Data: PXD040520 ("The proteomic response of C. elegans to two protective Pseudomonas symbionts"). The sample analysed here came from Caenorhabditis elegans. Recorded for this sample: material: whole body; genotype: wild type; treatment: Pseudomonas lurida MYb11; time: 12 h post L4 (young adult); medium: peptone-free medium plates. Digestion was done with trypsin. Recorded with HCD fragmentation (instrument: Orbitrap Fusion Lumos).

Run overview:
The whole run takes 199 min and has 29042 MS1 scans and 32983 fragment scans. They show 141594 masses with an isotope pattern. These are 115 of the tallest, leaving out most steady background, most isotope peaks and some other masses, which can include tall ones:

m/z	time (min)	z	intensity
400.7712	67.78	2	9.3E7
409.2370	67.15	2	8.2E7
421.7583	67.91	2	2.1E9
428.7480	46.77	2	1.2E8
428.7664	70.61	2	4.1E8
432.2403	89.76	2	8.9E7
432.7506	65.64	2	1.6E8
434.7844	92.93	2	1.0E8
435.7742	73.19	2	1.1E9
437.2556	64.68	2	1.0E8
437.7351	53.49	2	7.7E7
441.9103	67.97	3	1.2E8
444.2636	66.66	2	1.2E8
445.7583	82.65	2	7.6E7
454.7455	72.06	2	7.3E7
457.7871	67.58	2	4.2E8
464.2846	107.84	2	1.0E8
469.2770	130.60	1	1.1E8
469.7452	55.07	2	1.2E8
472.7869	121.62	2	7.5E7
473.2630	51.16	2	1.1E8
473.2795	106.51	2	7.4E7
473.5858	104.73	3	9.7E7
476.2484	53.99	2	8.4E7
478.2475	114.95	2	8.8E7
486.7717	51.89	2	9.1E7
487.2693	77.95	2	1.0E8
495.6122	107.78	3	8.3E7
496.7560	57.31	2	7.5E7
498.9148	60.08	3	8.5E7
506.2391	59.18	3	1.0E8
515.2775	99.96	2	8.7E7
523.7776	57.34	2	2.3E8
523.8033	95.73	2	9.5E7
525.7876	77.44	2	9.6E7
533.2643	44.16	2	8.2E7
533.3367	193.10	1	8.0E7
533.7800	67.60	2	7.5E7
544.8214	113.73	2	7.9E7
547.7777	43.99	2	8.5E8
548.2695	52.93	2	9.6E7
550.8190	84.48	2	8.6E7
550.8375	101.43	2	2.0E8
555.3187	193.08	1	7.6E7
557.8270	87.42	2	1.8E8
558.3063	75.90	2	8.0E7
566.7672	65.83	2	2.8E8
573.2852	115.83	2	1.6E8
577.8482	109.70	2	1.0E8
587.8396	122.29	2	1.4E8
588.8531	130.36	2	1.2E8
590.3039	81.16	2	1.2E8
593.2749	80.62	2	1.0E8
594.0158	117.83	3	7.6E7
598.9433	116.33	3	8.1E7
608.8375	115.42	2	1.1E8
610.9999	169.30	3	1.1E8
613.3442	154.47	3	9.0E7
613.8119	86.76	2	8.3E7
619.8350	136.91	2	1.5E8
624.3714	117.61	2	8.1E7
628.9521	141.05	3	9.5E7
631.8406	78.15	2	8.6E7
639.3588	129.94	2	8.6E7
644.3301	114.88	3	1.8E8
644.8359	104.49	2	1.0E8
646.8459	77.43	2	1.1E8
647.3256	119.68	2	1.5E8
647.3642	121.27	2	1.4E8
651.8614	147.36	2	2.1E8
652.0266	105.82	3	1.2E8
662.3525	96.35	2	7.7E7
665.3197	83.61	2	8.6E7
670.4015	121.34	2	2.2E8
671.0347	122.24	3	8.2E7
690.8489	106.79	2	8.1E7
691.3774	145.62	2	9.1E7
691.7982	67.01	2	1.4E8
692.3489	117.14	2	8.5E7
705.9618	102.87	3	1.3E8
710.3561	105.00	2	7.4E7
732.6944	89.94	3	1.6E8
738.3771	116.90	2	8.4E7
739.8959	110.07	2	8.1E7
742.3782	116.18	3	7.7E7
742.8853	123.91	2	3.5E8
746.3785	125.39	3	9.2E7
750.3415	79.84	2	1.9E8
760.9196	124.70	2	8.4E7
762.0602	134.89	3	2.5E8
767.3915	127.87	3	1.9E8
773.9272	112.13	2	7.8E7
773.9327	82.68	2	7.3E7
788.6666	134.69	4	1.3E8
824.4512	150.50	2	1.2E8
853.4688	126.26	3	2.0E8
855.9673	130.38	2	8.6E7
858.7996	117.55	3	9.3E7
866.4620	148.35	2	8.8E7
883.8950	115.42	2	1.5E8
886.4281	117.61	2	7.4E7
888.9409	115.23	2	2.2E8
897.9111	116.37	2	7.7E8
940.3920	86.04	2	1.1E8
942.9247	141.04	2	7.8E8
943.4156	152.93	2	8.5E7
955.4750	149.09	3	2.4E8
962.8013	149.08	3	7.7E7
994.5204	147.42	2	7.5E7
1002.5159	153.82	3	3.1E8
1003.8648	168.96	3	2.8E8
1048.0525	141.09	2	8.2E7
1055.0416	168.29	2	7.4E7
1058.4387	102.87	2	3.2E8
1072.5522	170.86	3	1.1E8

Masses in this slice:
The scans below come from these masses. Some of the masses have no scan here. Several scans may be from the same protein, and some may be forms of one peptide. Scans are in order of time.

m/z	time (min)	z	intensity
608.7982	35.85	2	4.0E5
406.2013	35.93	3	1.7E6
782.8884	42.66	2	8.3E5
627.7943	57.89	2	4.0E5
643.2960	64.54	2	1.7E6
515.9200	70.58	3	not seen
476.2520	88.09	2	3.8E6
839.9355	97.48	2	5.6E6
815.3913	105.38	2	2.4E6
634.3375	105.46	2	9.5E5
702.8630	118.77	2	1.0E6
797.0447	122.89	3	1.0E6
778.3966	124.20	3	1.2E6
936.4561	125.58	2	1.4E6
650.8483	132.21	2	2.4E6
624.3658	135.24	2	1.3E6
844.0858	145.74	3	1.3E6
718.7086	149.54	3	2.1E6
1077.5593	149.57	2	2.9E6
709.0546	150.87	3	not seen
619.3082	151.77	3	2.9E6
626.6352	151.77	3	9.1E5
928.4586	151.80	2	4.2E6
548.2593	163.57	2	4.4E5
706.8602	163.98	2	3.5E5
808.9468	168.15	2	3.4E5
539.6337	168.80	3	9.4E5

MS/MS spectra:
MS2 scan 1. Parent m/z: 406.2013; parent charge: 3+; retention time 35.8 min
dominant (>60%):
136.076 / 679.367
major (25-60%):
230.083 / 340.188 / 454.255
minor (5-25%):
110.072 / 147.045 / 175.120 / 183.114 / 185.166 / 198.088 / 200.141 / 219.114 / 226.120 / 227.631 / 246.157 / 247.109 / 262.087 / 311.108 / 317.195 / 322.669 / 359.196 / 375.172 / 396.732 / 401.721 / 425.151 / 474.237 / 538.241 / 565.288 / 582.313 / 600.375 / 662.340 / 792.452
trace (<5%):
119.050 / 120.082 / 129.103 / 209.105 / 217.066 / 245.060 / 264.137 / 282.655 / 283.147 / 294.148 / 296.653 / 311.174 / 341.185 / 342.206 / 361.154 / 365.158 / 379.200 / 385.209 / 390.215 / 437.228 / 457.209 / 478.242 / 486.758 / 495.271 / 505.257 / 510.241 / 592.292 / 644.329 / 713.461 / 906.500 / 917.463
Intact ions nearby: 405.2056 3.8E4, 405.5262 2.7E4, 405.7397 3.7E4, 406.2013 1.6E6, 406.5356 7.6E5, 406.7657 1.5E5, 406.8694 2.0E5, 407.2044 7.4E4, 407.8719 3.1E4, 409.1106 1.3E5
Labelled peaks:
m/z 175.120: y1 +R
m/z 246.157: y2 +A
m/z 317.195: y3 +A
m/z 454.255: y4 +H
m/z 227.631: y4++
m/z 582.313: y5 +Q
m/z 679.367: y6 +P
m/z 340.188: y6++
m/z 792.452: y7 +L
m/z 396.732: y7++
m/z 906.500: y8 +N
m/z 311.108: b2 +YM[Oxidation]
m/z 425.151: b3 +N
m/z 538.241: b4 +L
m/z 437.228: y4-NH3
m/z 565.288: y5-NH3
m/z 283.147: y5-NH3++
m/z 662.340: y6-NH3
m/z 247.109: b2-CH4SO
m/z 361.154: b3-CH4SO
m/z 474.237: b4-CH4SO
m/z 510.241: a4
m/z 209.105: internal HA
m/z 226.120: internal PQ
m/z 262.087: internal M[Oxidation]N
m/z 375.172: internal M[Oxidation]NL
m/z 505.257: internal PQHAA
m/z 110.072: imm(H)
m/z 136.076: imm(Y)
Potential peptides:
1. YM[Oxidation]NLPQHAAR (prob. 99%)

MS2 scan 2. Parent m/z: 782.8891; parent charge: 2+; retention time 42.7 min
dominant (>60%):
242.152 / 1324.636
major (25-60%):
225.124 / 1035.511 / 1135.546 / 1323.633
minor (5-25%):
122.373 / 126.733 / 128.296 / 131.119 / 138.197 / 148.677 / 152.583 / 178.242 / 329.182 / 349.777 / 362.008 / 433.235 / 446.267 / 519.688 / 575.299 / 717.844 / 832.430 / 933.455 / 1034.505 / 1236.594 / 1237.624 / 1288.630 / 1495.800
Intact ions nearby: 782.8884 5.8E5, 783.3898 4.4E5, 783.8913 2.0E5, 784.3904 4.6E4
Labelled peaks:
m/z 446.267: y4
m/z 575.299: y5 +E
m/z 933.455: y8 +TQE
m/z 1034.505: y9 +T
m/z 1135.546: y10 +T
m/z 1236.594: y11 +T
m/z 1323.633: y12 +S
m/z 242.152: b2 +IQ
m/z 329.182: b3 +S
m/z 717.844: y13-NH3++
m/z 225.124: b2-NH3
Potential peptides:
1. IQSTTTTQEEVAEK (prob. 99%)

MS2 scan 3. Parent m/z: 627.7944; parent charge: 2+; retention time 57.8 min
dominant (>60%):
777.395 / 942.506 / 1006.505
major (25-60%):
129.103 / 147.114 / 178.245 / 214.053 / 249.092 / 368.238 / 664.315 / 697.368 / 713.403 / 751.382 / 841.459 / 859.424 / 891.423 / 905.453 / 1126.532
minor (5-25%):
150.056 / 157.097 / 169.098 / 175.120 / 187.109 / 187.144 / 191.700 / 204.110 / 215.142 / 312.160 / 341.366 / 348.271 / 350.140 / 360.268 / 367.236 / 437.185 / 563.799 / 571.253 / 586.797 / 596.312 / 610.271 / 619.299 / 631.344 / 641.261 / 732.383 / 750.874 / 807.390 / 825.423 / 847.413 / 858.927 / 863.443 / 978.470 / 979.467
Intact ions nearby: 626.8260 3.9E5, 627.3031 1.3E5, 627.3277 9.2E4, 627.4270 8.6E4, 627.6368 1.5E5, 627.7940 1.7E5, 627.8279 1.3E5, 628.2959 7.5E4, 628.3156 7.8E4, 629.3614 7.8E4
Labelled peaks:
m/z 175.120: y1 +R
m/z 437.185: y3 +M[Oxidation]D
m/z 664.315: y5 +NI
m/z 777.395: y6 +L
m/z 905.453: y7 +Q
m/z 1006.505: y8 +T
m/z 249.092: b2 +TM[Oxidation]
m/z 350.140: b3 +T
m/z 713.403: y6-CH4SO
m/z 841.459: y7-CH4SO
m/z 942.506: y8-CH4SO
Potential peptides:
1. TM[Oxidation]TQLNIM[Oxidation]DR (prob. 99%)

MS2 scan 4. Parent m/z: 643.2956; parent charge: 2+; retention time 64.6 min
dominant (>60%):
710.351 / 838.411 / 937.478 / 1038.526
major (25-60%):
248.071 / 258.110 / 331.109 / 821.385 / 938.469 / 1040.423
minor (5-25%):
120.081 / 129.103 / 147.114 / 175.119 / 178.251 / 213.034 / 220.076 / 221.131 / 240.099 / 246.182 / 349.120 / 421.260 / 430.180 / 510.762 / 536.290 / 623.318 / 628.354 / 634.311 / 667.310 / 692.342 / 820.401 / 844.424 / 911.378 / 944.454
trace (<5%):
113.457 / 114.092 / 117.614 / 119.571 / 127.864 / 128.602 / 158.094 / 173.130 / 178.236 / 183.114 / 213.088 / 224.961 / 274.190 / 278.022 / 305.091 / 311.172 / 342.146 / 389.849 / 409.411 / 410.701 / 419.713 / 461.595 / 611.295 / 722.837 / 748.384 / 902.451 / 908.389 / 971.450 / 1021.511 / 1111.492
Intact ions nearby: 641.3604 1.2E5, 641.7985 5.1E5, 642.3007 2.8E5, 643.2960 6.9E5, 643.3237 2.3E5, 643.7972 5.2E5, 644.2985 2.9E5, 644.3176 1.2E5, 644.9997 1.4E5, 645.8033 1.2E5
Labelled peaks:
m/z 175.119: y1 +R
m/z 274.190: y2 +V
m/z 421.260: y3 +F
m/z 536.290: y4 +D
m/z 623.318: y5 +S
m/z 710.351: y6 +S
m/z 838.411: y7 +Q
m/z 419.713: y7++
m/z 937.478: y8 +V
m/z 1038.526: y9 +T
m/z 248.071: b2 +SC[Carbamidomethyl]
m/z 349.120: b3 +T
m/z 1111.492: b10
m/z 158.094: y1-NH3
m/z 692.342: y6-H2O
m/z 820.401: y7-H2O
m/z 821.385: y7-NH3
m/z 410.701: y7-H2O++
m/z 1021.511: y9-NH3
m/z 510.762: y9-H2O++
m/z 331.109: b3-H2O
m/z 430.180: b4-H2O
m/z 220.076: a2
m/z 120.081: imm(F)
Potential peptides:
1. SC[Carbamidomethyl]TVQSSDFVR (prob. 99%)

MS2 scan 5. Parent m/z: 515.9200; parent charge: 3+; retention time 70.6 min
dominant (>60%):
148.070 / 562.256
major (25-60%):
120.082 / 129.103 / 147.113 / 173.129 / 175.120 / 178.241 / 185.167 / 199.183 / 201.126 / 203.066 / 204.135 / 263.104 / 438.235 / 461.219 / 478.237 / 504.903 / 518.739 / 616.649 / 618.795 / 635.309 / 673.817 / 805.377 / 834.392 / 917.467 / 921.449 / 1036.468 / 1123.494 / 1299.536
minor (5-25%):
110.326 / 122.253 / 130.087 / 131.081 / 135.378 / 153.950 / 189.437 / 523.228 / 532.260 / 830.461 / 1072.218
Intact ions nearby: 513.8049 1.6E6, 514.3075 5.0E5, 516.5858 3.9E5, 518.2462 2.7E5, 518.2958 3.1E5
Labelled peaks: nothing assigned
Potential peptides: not identified

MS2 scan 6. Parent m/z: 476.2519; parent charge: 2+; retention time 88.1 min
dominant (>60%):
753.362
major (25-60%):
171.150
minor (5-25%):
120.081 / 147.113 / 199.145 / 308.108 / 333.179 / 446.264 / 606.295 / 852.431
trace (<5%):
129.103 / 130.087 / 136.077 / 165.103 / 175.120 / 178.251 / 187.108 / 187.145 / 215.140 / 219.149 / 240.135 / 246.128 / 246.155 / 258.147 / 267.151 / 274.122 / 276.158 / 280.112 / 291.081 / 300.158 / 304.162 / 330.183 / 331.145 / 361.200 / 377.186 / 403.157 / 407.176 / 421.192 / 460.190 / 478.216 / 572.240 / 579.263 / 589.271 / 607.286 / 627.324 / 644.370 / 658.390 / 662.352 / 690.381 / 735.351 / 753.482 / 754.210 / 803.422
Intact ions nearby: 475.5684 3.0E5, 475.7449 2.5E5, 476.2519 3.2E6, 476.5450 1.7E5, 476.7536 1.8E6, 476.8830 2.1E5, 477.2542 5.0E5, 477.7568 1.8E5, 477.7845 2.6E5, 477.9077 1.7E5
Labelled peaks:
m/z 147.113: y1 +K
m/z 276.158: y2 +E
m/z 333.179: y3 +G
m/z 446.264: y4 +I
m/z 606.295: y5 +C[Carbamidomethyl]
m/z 753.362: y6 +F
m/z 377.186: y6++
m/z 852.431: y7 +V
m/z 199.145: b2 +VV
m/z 129.103: y1-H2O
m/z 130.087: y1-NH3
m/z 258.147: y2-H2O
m/z 589.271: y5-NH3
m/z 735.351: y6-H2O
m/z 171.150: a2
m/z 246.128: internal C[Carbamidomethyl]I-CO
m/z 274.122: internal C[Carbamidomethyl]I
m/z 280.112: internal FC[Carbamidomethyl]-CO
m/z 300.158: internal IGE
m/z 308.108: internal FC[Carbamidomethyl]
m/z 331.145: internal C[Carbamidomethyl]IG
m/z 407.176: internal VFC[Carbamidomethyl]
m/z 421.192: internal FC[Carbamidomethyl]I
m/z 460.190: internal C[Carbamidomethyl]IGE
m/z 478.216: internal FC[Carbamidomethyl]IG
m/z 120.081: imm(F)
Potential peptides:
1. VVFC[Carbamidomethyl]IGEK (prob. 99%)

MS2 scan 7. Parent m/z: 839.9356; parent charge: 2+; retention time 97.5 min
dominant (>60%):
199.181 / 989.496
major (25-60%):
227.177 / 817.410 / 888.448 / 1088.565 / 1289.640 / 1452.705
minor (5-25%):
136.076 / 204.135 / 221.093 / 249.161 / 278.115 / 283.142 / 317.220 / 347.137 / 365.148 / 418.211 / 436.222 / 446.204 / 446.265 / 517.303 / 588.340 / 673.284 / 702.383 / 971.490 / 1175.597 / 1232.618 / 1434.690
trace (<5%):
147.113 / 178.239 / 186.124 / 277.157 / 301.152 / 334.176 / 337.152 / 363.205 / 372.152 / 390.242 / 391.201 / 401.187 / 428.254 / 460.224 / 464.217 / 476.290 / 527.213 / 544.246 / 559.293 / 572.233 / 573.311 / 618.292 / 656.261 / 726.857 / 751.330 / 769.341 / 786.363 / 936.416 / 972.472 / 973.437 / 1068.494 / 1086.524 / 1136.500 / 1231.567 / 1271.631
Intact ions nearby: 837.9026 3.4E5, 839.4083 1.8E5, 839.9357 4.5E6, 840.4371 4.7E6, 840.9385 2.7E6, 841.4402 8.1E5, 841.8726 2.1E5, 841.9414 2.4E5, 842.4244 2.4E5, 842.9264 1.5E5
Labelled peaks:
m/z 147.113: y1 +K
m/z 204.135: y2 +G
m/z 317.220: y3 +L
m/z 446.265: y4 +E
m/z 517.303: y5 +A
m/z 588.340: y6 +A
m/z 702.383: y7 +N
m/z 817.410: y8 +D
m/z 888.448: y9 +A
m/z 989.496: y10 +T
m/z 1088.565: y11 +V
m/z 1175.597: y12 +S
m/z 1232.618: y13 +G
m/z 1289.640: y14 +G
m/z 1452.705: y15 +Y
m/z 726.857: y15++
m/z 227.177: b2 +II
m/z 390.242: b3 +Y
m/z 186.124: y2-H2O
m/z 428.254: y4-H2O
m/z 971.490: y10-H2O
m/z 972.472: y10-NH3
m/z 1271.631: y14-H2O
m/z 1434.690: y15-H2O
m/z 573.311: b6-H2O
m/z 199.181: a2
m/z 221.093: internal YG
m/z 249.161: internal IY-CO
m/z 277.157: internal IY
m/z 278.115: internal YGG
m/z 301.152: internal GGSV
m/z 334.176: internal IYG
m/z 365.148: internal YGGS
m/z 372.152: internal ADNA
m/z 391.201: internal IYGG
m/z 136.076: imm(Y)
Potential peptides:
1. IIYGGSVTADNAAELGK (prob. 99%)

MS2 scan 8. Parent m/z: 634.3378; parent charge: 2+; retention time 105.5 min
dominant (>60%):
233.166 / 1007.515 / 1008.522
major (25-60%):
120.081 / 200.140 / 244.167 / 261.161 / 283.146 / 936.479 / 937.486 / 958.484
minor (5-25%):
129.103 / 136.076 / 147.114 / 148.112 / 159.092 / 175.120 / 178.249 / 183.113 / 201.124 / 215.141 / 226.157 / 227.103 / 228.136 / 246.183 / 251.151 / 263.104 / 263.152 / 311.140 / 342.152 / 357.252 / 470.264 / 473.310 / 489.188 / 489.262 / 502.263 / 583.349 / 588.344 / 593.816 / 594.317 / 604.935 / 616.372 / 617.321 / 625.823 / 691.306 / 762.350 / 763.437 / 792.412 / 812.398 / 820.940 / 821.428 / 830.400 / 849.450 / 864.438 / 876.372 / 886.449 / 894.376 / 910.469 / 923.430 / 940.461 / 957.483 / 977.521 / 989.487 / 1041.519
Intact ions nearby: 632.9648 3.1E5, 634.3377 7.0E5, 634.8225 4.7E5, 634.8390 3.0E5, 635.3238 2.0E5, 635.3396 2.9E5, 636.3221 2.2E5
Labelled peaks:
m/z 147.114: y1 +K
m/z 246.183: y2 +V
m/z 473.310: y4 +QV
m/z 588.344: y5 +D
m/z 849.450: y8 +GGF
m/z 936.479: y9 +S
m/z 1007.515: y10 +A
m/z 261.161: b2 +FI
m/z 923.430: b9
m/z 129.103: y1-H2O
m/z 233.166: a2
m/z 625.823: p-NH3++
m/z 120.081: imm(F)
m/z 937.486: y9 13C
m/z 1008.522: y10 13C
Potential peptides:
1. FIASGGFDQVVK (prob. 99%)

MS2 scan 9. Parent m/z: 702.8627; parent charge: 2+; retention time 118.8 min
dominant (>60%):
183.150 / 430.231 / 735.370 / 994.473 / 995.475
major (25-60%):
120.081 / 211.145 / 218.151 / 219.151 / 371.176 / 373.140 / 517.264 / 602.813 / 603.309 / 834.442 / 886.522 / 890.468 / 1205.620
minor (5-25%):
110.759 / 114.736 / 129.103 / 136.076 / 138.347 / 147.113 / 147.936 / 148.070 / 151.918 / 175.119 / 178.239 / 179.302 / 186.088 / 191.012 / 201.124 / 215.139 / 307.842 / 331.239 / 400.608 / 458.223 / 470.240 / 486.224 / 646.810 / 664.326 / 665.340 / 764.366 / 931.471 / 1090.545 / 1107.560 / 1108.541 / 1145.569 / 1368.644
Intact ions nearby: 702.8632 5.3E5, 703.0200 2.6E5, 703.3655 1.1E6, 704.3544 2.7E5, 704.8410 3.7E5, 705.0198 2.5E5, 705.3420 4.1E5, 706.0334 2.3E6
Labelled peaks:
m/z 147.113: y1 +K
m/z 218.151: y2 +A
m/z 430.231: y4 +PD
m/z 517.264: y5 +S
m/z 664.326: y6 +F
m/z 735.370: y7 +A
m/z 834.442: y8 +V
m/z 994.473: y9 +C[Carbamidomethyl]
m/z 1107.560: y10 +L
m/z 602.813: y11++ +P
m/z 201.124: b2 +LS
m/z 129.103: y1-H2O
m/z 371.176: internal PLC[Carbamidomethyl]
m/z 120.081: imm(F)
m/z 603.309: y11++ 13C
Potential peptides:
1. LSPLC[Carbamidomethyl]VAFSPDAK (prob. 99%)

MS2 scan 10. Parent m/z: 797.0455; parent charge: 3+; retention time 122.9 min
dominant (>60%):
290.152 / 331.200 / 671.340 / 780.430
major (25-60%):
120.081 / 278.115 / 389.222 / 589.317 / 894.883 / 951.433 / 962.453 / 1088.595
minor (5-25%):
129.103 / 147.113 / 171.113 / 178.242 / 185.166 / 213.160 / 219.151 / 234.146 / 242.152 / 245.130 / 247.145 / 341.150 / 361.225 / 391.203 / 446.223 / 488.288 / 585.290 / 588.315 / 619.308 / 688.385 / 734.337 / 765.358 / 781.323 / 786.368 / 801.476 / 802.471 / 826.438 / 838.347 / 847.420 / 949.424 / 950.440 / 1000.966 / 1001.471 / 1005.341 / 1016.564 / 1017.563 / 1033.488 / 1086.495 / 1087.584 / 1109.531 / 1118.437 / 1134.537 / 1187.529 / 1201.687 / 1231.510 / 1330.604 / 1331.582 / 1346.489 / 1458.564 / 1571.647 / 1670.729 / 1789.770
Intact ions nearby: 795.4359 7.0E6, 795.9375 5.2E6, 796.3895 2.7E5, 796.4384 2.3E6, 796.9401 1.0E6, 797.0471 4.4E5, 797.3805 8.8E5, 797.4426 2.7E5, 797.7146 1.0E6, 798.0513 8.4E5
Labelled peaks:
m/z 147.113: y1 +K
m/z 234.146: y2 +S
m/z 331.200: y3 +P
m/z 446.223: y4 +D
m/z 671.340: y6 +PQ
m/z 786.368: y7 +D
m/z 949.424: y8 +Y
m/z 1086.495: y9 +H
m/z 1187.529: y10 +T
m/z 838.347: y14++
m/z 894.883: y15++ +L
m/z 951.433: y16++ +I
m/z 1000.966: y17++ +V
m/z 290.152: b3 +AAF
m/z 389.222: b4 +V
m/z 488.288: b5 +V
m/z 129.103: y1-H2O
m/z 361.225: a4
m/z 341.150: internal DPQ
m/z 120.081: imm(F)
m/z 1001.471: y17++ 13C
Potential peptides:
1. AAFVVILDDEETHYDPQDPSK (prob. 99%)

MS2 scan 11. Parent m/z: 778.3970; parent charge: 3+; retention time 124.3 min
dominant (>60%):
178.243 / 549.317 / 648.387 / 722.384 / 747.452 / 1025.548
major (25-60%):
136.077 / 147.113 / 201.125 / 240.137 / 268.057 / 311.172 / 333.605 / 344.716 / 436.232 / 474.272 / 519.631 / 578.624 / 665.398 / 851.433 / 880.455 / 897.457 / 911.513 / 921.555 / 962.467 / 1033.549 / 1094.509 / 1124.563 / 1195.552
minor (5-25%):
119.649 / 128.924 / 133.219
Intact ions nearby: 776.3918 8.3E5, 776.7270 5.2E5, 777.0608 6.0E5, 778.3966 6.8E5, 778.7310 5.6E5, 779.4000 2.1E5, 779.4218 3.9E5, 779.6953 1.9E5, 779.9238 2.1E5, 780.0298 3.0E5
Labelled peaks:
m/z 147.113: y1 +K
m/z 474.272: y4 +NNV
m/z 311.172: y5++ +F
m/z 722.384: y6 +T
m/z 851.433: y7 +E
m/z 1094.509: y9 +DQ
m/z 1195.552: y10 +T
m/z 436.232: b5
m/z 549.317: b6 +I
m/z 648.387: b7 +V
m/z 747.452: b8 +V
m/z 1025.548: b10 +YD
m/z 962.467: y8-NH3
m/z 136.077: imm(Y)
Potential peptides:
1. GAHGIIVVYDITDQETFNNVK (prob. 99%)

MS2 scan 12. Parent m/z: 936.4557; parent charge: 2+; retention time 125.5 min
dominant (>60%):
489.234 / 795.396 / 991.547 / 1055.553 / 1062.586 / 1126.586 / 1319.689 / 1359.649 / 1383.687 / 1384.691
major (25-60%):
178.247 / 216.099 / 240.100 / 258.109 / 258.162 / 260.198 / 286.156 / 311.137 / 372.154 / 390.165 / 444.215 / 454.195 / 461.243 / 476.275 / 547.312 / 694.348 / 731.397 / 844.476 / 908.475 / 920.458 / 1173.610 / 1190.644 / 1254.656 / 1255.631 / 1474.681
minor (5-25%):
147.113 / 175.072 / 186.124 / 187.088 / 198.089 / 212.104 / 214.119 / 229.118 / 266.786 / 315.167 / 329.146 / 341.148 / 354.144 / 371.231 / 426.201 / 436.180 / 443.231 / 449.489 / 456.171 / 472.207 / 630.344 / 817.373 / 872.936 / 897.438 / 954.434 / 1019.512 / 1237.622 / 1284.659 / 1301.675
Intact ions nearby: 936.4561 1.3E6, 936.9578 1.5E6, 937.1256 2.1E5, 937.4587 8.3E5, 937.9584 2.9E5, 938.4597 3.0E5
Labelled peaks:
m/z 147.113: y1 +K
m/z 260.198: y2 +I
m/z 476.275: y4 +SE
m/z 547.312: y5 +A
m/z 694.348: y6 +M[Oxidation]
m/z 795.396: y7 +T
m/z 908.475: y8 +L
m/z 1055.553: y9 +F
m/z 1126.586: y10 +A
m/z 1254.656: y11 +Q
m/z 1383.687: y12 +E
m/z 175.072: b2 +SS
m/z 390.165: b4 +TN
m/z 489.234: b5 +V
m/z 817.373: b8 +EQA
m/z 371.231: y3-H2O
m/z 731.397: y7-CH4SO
m/z 844.476: y8-CH4SO
m/z 991.547: y9-CH4SO
m/z 1062.586: y10-CH4SO
m/z 1190.644: y11-CH4SO
m/z 1237.622: y11-NH3
m/z 1319.689: y12-CH4SO
m/z 258.109: b3-H2O
m/z 372.154: b4-H2O
m/z 472.207: b5-NH3
m/z 311.137: internal EQA-H2O
m/z 315.167: internal TNV
m/z 329.146: internal EQA
m/z 1384.691: y12 13C
Potential peptides:
1. SSTNVEQAFLTM[Oxidation]ASEIK (prob. 99%)

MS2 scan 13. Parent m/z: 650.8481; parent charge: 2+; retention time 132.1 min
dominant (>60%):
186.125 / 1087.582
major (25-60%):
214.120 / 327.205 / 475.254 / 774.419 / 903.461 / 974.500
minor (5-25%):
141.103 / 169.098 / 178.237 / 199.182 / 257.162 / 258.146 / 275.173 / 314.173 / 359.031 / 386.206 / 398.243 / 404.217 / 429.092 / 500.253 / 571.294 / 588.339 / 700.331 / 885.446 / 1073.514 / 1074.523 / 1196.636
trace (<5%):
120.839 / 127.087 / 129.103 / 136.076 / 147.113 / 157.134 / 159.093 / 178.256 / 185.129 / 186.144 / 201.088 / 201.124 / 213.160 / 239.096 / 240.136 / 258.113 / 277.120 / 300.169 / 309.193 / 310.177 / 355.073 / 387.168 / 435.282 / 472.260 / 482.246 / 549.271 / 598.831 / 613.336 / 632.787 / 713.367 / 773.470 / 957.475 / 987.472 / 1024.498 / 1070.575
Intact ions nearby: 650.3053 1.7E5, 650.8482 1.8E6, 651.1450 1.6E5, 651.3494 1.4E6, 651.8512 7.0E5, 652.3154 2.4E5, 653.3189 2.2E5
Labelled peaks:
m/z 147.113: y1 +K
m/z 275.173: y2 +Q
m/z 404.217: y3 +E
m/z 475.254: y4 +A
m/z 588.339: y5 +L
m/z 774.419: y6 +W
m/z 903.461: y7 +E
m/z 974.500: y8 +A
m/z 1087.582: y9 +L
m/z 214.120: b2 +NV
m/z 327.205: b3 +L
m/z 398.243: b4 +A
m/z 713.367: b6 +EW
m/z 129.103: y1-H2O
m/z 257.162: y2-H2O
m/z 258.146: y2-NH3
m/z 386.206: y3-H2O
m/z 885.446: y7-H2O
m/z 957.475: y8-NH3
m/z 309.193: b3-H2O
m/z 310.177: b3-NH3
m/z 186.125: a2
m/z 157.134: internal LA-CO
m/z 185.129: internal LA
m/z 201.088: internal AE
m/z 213.160: internal VL
m/z 258.113: internal EQ
m/z 314.173: internal LAE
m/z 387.168: internal AEW
m/z 500.253: internal LAEW
m/z 159.093: imm(W)
Potential peptides:
1. NVLAEWLAEQK (prob. 99%)

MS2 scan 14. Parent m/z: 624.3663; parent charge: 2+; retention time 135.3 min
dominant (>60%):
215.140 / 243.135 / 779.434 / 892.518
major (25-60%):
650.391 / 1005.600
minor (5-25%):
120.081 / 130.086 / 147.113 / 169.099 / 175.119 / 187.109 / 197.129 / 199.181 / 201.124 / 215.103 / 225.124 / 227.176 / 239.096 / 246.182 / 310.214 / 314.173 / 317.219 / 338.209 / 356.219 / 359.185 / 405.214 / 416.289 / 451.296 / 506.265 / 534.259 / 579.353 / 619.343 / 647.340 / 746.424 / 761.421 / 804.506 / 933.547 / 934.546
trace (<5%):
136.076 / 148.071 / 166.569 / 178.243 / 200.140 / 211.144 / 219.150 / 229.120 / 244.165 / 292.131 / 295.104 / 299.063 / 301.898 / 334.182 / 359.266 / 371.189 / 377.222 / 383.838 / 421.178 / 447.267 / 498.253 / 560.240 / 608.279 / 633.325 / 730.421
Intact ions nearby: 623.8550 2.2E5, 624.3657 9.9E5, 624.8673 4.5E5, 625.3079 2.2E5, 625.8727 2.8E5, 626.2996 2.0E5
Labelled peaks:
m/z 147.113: y1 +K
m/z 246.182: y2 +V
m/z 359.266: y3 +I
m/z 416.289: y4 +G
m/z 579.353: y5 +Y
m/z 650.391: y6 +A
m/z 779.434: y7 +E
m/z 892.518: y8 +L
m/z 1005.600: y9 +I
m/z 243.135: b2 +EL
m/z 356.219: b3 +I
m/z 130.086: y1-NH3
m/z 761.421: y7-H2O
m/z 225.124: b2-H2O
m/z 338.209: b3-H2O
m/z 451.296: b4-H2O
m/z 215.140: a2
m/z 199.181: internal LI-CO
m/z 227.176: internal LI
m/z 292.131: internal AYG
m/z 314.173: internal LEA
m/z 405.214: internal AYGI
m/z 136.076: imm(Y)
Potential peptides:
1. ELILEAYGIVK (prob. 99%)

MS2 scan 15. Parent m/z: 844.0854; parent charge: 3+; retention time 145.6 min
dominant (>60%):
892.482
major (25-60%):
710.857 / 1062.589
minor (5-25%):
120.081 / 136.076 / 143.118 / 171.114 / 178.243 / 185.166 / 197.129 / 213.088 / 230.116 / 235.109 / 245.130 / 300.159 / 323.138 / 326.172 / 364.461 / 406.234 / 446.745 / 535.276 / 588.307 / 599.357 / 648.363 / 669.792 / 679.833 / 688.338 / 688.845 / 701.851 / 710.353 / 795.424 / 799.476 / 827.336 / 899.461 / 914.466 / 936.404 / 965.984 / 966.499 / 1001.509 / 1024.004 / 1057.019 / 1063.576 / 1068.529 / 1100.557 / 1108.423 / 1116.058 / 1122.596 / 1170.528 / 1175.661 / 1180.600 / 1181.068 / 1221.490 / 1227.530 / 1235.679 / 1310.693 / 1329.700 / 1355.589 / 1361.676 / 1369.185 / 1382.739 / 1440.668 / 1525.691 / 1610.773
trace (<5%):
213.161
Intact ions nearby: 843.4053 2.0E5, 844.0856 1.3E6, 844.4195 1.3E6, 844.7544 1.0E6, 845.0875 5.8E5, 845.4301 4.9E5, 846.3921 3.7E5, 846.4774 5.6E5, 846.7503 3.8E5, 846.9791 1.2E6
Labelled peaks:
m/z 406.234: y4
m/z 535.276: y5 +E
m/z 648.363: y6 +L
m/z 795.424: y7 +F
m/z 892.482: y8 +P
m/z 446.745: y8++
m/z 1062.589: y10 +GI
m/z 1175.661: y11 +L
m/z 965.984: y18++
m/z 1001.509: y19++ +A
m/z 1116.058: y21++ +TQ
m/z 171.114: b2 +AV
m/z 300.159: b3 +E
m/z 936.404: b9
m/z 1227.530: b12 +YAG
m/z 1355.589: b13 +Q
m/z 1525.691: b15 +LG
m/z 1057.019: y20-NH3++
m/z 143.118: a2
m/z 230.116: internal TQ
m/z 235.109: internal YA
m/z 245.130: internal PF
m/z 588.307: internal PFLET
m/z 120.081: imm(F)
m/z 136.076: imm(Y)
Potential peptides:
1. AVETQAAQDYAGQLGIPFLETSAK and a sodium ion in place of a proton (+21.982 Da), position not fixed by the fragments (prob. 90%)

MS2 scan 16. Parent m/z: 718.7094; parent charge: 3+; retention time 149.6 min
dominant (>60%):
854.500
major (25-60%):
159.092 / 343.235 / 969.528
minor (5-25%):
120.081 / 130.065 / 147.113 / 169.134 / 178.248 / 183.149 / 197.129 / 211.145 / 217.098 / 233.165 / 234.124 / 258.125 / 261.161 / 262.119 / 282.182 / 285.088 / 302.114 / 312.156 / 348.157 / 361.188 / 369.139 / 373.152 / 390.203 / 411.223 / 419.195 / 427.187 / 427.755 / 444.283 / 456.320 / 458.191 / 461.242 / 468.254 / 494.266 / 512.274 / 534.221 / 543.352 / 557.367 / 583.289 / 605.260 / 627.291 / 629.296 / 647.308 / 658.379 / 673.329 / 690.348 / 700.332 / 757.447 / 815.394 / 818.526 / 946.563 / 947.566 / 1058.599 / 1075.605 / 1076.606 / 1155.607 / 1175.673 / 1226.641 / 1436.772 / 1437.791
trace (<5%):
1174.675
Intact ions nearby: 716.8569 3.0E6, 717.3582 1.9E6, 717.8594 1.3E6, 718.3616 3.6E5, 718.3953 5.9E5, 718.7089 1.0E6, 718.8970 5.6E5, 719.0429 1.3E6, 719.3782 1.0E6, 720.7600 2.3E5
Labelled peaks:
m/z 147.113: y1 +K
m/z 343.235: y3 +PV
m/z 444.283: y4 +T
m/z 543.352: y5 +V
m/z 658.379: y6 +D
m/z 757.447: y7 +V
m/z 854.500: y8 +P
m/z 427.755: y8++
m/z 969.528: y9 +D
m/z 1155.607: y10 +W
m/z 1226.641: y11 +A
m/z 1436.772: y13 +PI
m/z 261.161: b2 +IF
m/z 390.203: b3 +E
m/z 461.242: b4 +A
m/z 647.308: b6 +AD
m/z 815.394: b8 +AP
m/z 629.296: b6-H2O
m/z 700.332: b7-H2O
m/z 233.165: a2
m/z 169.134: internal PV-CO
m/z 183.149: internal PI-CO
m/z 197.129: internal PV
m/z 211.145: internal PI
m/z 258.125: internal AW
m/z 282.182: internal API
m/z 302.114: internal WD
m/z 312.156: internal DPV
m/z 348.157: internal FEA
m/z 373.152: internal AWD
m/z 411.223: internal PVDV
m/z 419.195: internal FEAA
m/z 427.187: internal DPVD
m/z 512.274: internal PVDVT
m/z 583.289: internal PIAWD
m/z 120.081: imm(F)
m/z 159.092: imm(W)
Potential peptides:
1. IFEAADAPIAWDPVDVTPVK (prob. 99%)

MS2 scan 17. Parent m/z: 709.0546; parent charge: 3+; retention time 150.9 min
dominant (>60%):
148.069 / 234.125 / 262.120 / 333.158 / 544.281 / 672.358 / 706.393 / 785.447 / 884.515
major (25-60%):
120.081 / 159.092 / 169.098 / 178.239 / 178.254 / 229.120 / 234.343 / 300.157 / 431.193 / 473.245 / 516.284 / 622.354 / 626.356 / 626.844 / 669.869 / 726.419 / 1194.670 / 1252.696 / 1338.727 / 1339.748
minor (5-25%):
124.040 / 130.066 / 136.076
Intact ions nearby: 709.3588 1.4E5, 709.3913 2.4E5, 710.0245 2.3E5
Labelled peaks:
m/z 672.358: y5
m/z 785.447: y6 +L
m/z 884.515: y7 +V
m/z 1194.670: y10 +PNV
m/z 626.356: y11++ +G
m/z 1338.727: y12 +S
m/z 669.869: y12++
m/z 726.419: y13++ +L
m/z 262.120: b2 +NF
m/z 333.158: b3 +A
m/z 234.125: a2
m/z 229.120: internal VE
m/z 300.157: internal AVE
m/z 120.081: imm(F)
Potential peptides:
1. NFAVELLSGPNVVLHVNFR (prob. 99%)

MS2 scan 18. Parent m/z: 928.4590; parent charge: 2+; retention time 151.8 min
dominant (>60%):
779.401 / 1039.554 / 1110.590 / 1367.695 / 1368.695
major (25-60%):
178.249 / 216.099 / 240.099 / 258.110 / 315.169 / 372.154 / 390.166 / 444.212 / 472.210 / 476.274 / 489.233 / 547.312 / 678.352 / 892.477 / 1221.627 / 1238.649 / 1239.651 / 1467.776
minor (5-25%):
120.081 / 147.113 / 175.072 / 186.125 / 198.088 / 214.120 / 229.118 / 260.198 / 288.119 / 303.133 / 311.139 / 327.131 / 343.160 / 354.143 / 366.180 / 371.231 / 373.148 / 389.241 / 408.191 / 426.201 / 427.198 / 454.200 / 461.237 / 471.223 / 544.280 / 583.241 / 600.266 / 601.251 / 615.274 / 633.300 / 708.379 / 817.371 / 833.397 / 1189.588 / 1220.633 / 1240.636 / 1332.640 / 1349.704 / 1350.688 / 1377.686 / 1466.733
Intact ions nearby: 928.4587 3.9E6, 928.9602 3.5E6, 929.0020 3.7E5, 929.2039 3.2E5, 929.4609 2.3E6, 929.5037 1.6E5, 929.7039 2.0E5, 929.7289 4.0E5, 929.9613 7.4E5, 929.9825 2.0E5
Against scan 12, the neutral mass is about 15.99 Da lighter. Shared peaks include that scan's b2, b4, b5, b8, y1, y2, y4 and y5. Shifted by that mass: scan 12's y6 to 678.352, y7 to 779.401, y8 to 892.477, y9 to 1039.554, y10 to 1110.590.
Labelled peaks:
m/z 147.113: y1 +K
m/z 260.198: y2 +I
m/z 389.241: y3 +E
m/z 476.274: y4 +S
m/z 547.312: y5 +A
m/z 678.352: y6 +M
m/z 779.401: y7 +T
m/z 892.477: y8 +L
m/z 1039.554: y9 +F
m/z 1110.590: y10 +A
m/z 1238.649: y11 +Q
m/z 1367.695: y12 +E
m/z 175.072: b2 +SS
m/z 390.166: b4 +TN
m/z 489.233: b5 +V
m/z 817.371: b8 +EQA
m/z 371.231: y3-H2O
m/z 1220.633: y11-H2O
m/z 1221.627: y11-NH3
m/z 258.110: b3-H2O
m/z 372.154: b4-H2O
m/z 471.223: b5-H2O
m/z 472.210: b5-NH3
m/z 600.266: b6-H2O
m/z 601.251: b6-NH3
m/z 461.237: a5
m/z 186.125: internal NV-CO
m/z 198.088: internal TN-H2O
m/z 214.120: internal NV
m/z 216.099: internal TN
m/z 229.118: internal VE
m/z 288.119: internal ASE
m/z 303.133: internal STN
m/z 315.169: internal TNV
m/z 343.160: internal NVE
m/z 444.212: internal TNVE
m/z 120.081: imm(F)
m/z 1239.651: y11 13C
m/z 1368.695: y12 13C
Potential peptides:
1. SSTNVEQAFLTMASEIK (prob. 99%)

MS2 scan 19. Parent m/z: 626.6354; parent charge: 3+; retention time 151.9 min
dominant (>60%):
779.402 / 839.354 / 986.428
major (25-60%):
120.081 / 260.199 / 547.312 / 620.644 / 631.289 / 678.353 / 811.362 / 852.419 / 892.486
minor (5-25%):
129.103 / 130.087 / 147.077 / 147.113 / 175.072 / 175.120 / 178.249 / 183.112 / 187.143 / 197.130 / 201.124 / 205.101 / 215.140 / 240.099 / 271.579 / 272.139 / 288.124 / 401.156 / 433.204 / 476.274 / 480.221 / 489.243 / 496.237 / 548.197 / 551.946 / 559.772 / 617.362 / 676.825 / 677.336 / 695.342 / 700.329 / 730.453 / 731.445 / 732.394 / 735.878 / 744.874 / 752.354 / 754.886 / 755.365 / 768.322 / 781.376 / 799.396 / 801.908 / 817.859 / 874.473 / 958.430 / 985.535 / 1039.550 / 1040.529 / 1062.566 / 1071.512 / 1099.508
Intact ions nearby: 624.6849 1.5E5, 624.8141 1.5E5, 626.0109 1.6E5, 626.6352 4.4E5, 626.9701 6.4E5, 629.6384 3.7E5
Relative to scan 18, the neutral mass is about 21.98 Da heavier. Shared peaks include scan 18's y1, y2, y4, y5, y6, y7, y8 and y9. Shifted by that mass: that scan's b8 to 839.354.
Labelled peaks:
m/z 147.113: y1 +K
m/z 260.199: y2 +I
m/z 476.274: y4 +SE
m/z 547.312: y5 +A
m/z 678.353: y6 +M
m/z 779.402: y7 +T
m/z 892.486: y8 +L
m/z 1039.550: y9 +F
m/z 695.342: y12++ +E[Cation:Na]QA
m/z 744.874: y13++ +V
m/z 801.908: y14++ +N
m/z 852.419: y15++ +T
m/z 175.072: b2 +SS
m/z 768.322: b7
m/z 839.354: b8 +A
m/z 986.428: b9 +F
m/z 1099.508: b10 +L
m/z 129.103: y1-H2O
m/z 130.087: y1-NH3
m/z 874.473: y8-H2O
m/z 735.878: y13-H2O++
m/z 147.077: a2
m/z 811.362: a8
m/z 958.430: a9
m/z 1071.512: a10
m/z 620.644: p-H2O+++
m/z 187.143: internal LT-CO
m/z 197.130: internal LT-H2O
m/z 215.140: internal LT
m/z 120.081: imm(F)
Potential peptides:
1. SSTNVEQAFLTMASEIK with a sodium ion in place of a proton (+21.982 Da) (unlocalised) (prob. 90%)

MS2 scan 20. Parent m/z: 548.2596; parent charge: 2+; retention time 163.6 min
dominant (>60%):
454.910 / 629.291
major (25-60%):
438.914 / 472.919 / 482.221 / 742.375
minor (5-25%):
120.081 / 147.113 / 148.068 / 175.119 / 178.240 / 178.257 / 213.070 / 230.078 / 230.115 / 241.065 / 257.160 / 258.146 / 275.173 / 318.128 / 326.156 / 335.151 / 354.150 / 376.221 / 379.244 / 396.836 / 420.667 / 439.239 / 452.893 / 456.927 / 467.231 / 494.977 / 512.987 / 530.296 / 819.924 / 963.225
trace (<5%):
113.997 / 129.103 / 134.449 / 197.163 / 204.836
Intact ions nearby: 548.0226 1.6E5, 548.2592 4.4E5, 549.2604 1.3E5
Labelled peaks:
m/z 175.119: y1 +R
m/z 335.151: y2 +C[Carbamidomethyl]
m/z 482.221: y3 +F
m/z 629.291: y4 +F
m/z 742.375: y5 +I
m/z 241.065: b2 +C[Pyro-carbamidomethyl]P
m/z 354.150: b3 +I
m/z 467.231: b4 +I
m/z 318.128: y2-NH3
m/z 213.070: a2
m/z 326.156: a3
m/z 439.239: a4
m/z 120.081: imm(F)
Potential peptides:
1. C[Pyro-carbamidomethyl]PIIFFC[Carbamidomethyl]R (prob. 75%)

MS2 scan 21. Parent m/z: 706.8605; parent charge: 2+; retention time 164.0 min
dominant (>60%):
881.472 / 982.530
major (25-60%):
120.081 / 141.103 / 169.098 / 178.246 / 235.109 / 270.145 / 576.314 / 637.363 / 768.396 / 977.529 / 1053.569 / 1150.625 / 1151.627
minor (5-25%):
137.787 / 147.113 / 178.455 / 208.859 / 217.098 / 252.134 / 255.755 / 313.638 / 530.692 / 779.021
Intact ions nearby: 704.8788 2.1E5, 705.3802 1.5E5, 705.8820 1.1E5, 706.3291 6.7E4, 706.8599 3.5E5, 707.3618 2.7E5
Labelled peaks:
m/z 147.113: y1 +K
m/z 637.363: y5
m/z 768.396: y6 +M
m/z 881.472: y7 +L
m/z 982.530: y8 +T
m/z 1053.569: y9 +A
m/z 1150.625: y10 +P
m/z 235.109: a2
m/z 141.103: internal PA-CO
m/z 169.098: internal PA
m/z 252.134: internal PAT-H2O
m/z 270.145: internal PAT
m/z 120.081: imm(F)
Potential peptides:
1. FDPATLMEFITK (prob. 99%)

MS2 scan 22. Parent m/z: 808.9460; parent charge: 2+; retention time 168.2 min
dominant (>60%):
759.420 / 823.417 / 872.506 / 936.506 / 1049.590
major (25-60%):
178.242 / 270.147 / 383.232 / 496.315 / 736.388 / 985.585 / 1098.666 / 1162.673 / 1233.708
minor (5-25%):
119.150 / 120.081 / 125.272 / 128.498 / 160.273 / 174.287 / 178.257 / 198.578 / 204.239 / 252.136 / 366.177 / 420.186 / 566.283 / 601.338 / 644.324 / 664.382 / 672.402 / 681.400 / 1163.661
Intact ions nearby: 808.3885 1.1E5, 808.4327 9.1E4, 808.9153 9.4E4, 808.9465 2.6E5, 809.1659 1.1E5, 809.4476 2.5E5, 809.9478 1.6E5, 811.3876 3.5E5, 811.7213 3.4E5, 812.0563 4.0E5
Labelled peaks:
m/z 566.283: y4
m/z 736.388: y6 +AV
m/z 823.417: y7 +S
m/z 936.506: y8 +L
m/z 1049.590: y9 +L
m/z 1162.673: y10 +L
m/z 1233.708: y11 +A
m/z 681.400: b7
m/z 759.420: y7-CH4SO
m/z 872.506: y8-CH4SO
m/z 985.585: y9-CH4SO
m/z 366.177: b4-H2O
m/z 252.136: internal PTA-H2O
m/z 270.147: internal PTA
m/z 383.232: internal PTAL
m/z 496.315: internal PTALL
Potential peptides:
1. ANPTALLLSAVMM[Oxidation]LR (prob. 60%)
2. ANPTALLLSAVM[Oxidation]MLR (prob. 40%)
Localization is not certain.

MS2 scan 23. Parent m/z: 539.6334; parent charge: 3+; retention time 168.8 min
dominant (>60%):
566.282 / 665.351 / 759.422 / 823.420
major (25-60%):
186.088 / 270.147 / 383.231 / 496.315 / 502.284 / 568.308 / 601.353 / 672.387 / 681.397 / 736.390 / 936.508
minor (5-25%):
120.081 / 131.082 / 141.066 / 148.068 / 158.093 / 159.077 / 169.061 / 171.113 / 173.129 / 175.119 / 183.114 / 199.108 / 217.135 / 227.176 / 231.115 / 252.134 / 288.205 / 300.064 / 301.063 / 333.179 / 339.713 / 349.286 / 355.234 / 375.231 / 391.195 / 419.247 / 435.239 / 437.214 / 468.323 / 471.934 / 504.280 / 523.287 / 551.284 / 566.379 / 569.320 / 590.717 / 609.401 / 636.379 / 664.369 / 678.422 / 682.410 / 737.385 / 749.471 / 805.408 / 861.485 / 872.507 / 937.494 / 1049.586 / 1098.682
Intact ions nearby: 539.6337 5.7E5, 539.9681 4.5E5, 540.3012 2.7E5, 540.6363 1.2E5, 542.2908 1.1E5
Labelled peaks:
m/z 175.119: y1 +R
m/z 288.205: y2 +L
m/z 419.247: y3 +M
m/z 566.282: y4 +M[Oxidation]
m/z 665.351: y5 +V
m/z 333.179: y5++
m/z 736.390: y6 +A
m/z 823.420: y7 +S
m/z 936.508: y8 +L
m/z 1049.586: y9 +L
m/z 186.088: b2 +AN
m/z 568.308: b6
m/z 681.397: b7 +L
m/z 502.284: y4-CH4SO
m/z 601.353: y5-CH4SO
m/z 672.387: y6-CH4SO
m/z 759.422: y7-CH4SO
m/z 805.408: y7-H2O
m/z 872.507: y8-CH4SO
m/z 1098.682: y10-CH4SO
m/z 169.061: b2-NH3
m/z 437.214: b5-H2O
m/z 551.284: b6-NH3
m/z 664.369: b7-NH3
m/z 158.093: a2
m/z 131.082: internal SA-CO
m/z 141.066: internal SA-H2O
m/z 159.077: internal SA
m/z 171.113: internal AV
m/z 199.108: internal PT
m/z 227.176: internal LL
m/z 252.134: internal PTA-H2O
m/z 270.147: internal PTA
m/z 383.231: internal PTAL
m/z 496.315: internal PTALL
m/z 609.401: internal PTALLL
Potential peptides:
1. ANPTALLLSAVM[Oxidation]MLR (prob. 70%)
2. ANPTALLLSAVMM[Oxidation]LR (prob. 25%)
Localization is not certain.

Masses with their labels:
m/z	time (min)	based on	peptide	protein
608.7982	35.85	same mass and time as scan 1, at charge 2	YM[Oxidation]NLPQHAAR	idha-1
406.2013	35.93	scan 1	YM[Oxidation]NLPQHAAR	idha-1
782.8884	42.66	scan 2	IQSTTTTQEEVAEK	WD_REPEATS_REGION domain-containing protein (A9D0C6)
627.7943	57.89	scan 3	TM[Oxidation]TQLNIM[Oxidation]DR	bckd-1A
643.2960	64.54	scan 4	SC[Carbamidomethyl]TVQSSDFVR	cpt-1
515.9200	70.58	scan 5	unassigned	-
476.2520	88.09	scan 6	VVFC[Carbamidomethyl]IGEK	tpi-1
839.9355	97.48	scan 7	IIYGGSVTADNAAELGK	tpi-1
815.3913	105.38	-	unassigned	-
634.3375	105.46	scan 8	FIASGGFDQVVK	WD_REPEATS_REGION domain-containing protein (A9D0C6)
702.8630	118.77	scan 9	LSPLC[Carbamidomethyl]VAFSPDAK	WD_REPEATS_REGION domain-containing protein (A9D0C6)
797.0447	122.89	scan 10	AAFVVILDDEETHYDPQDPSK	cpt-1
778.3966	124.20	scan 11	GAHGIIVVYDITDQETFNNVK	rab-1
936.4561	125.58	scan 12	SSTNVEQAFLTM[Oxidation]ASEIK	rab-1
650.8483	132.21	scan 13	NVLAEWLAEQK	ipgm-1
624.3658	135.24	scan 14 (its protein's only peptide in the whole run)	ELILEAYGIVK	Regulator of microtubule dynamics protein 1 (O62216) (rests on one peptide)
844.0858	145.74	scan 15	AVETQAAQDYAGQLGIPFLETSAK with a sodium ion in place of a proton (+21.982 Da); the site is not settled	rab-1
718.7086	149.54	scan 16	IFEAADAPIAWDPVDVTPVK	idha-1
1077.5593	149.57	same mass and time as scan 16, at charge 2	IFEAADAPIAWDPVDVTPVK	idha-1
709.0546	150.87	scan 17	NFAVELLSGPNVVLHVNFR	lec-10
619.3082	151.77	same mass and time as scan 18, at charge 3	SSTNVEQAFLTMASEIK	rab-1
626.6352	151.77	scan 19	SSTNVEQAFLTMASEIK and a sodium ion in place of a proton (+21.982 Da), position not fixed by the fragments	rab-1
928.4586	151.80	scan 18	SSTNVEQAFLTMASEIK	rab-1
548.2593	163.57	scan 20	C[Pyro-carbamidomethyl]PIIFFC[Carbamidomethyl]R (uncertain)	bckd-1A, if the peptide is right
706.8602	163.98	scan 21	FDPATLMEFITK	R05D3.9/R05D3.10
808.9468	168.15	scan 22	ANPTALLLSAVMM[Oxidation]LR (site uncertain)	idha-1
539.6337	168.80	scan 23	ANPTALLLSAVM[Oxidation]MLR (site uncertain)	idha-1

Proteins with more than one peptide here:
- Scans 1, 16, 22 and 23: 3 peptides of Probable isocitrate dehydrogenase [NAD] subunit alpha, mitochondrial (idha-1, Q93714). These scans cover residues 46-65 and 294-318 of its 358 residues.
- Scans 2, 8 and 9: 3 peptides of WD_REPEATS_REGION domain-containing protein (CELE_T02H6.1, A9D0C6). These scans cover residues 93-106, 141-153 and 210-221 of its 518 residues.
- Scans 4 and 10: 2 peptides of carnitine O-palmitoyltransferase (cpt-1, Q9U2F2). These scans cover residues 416-436 and 607-617 of its 779 residues.
- Scans 6 and 7: 2 peptides of Triosephosphate isomerase (tpi-1, Q10657). These scans cover residues 122-129 and 205-221 of its 247 residues.
- Scans 11, 12, 15, 18 and 19: 3 peptides of RAB family (rab-1, Q9UAQ6). These scans cover residues 83-103 and 133-173 of its 205 residues.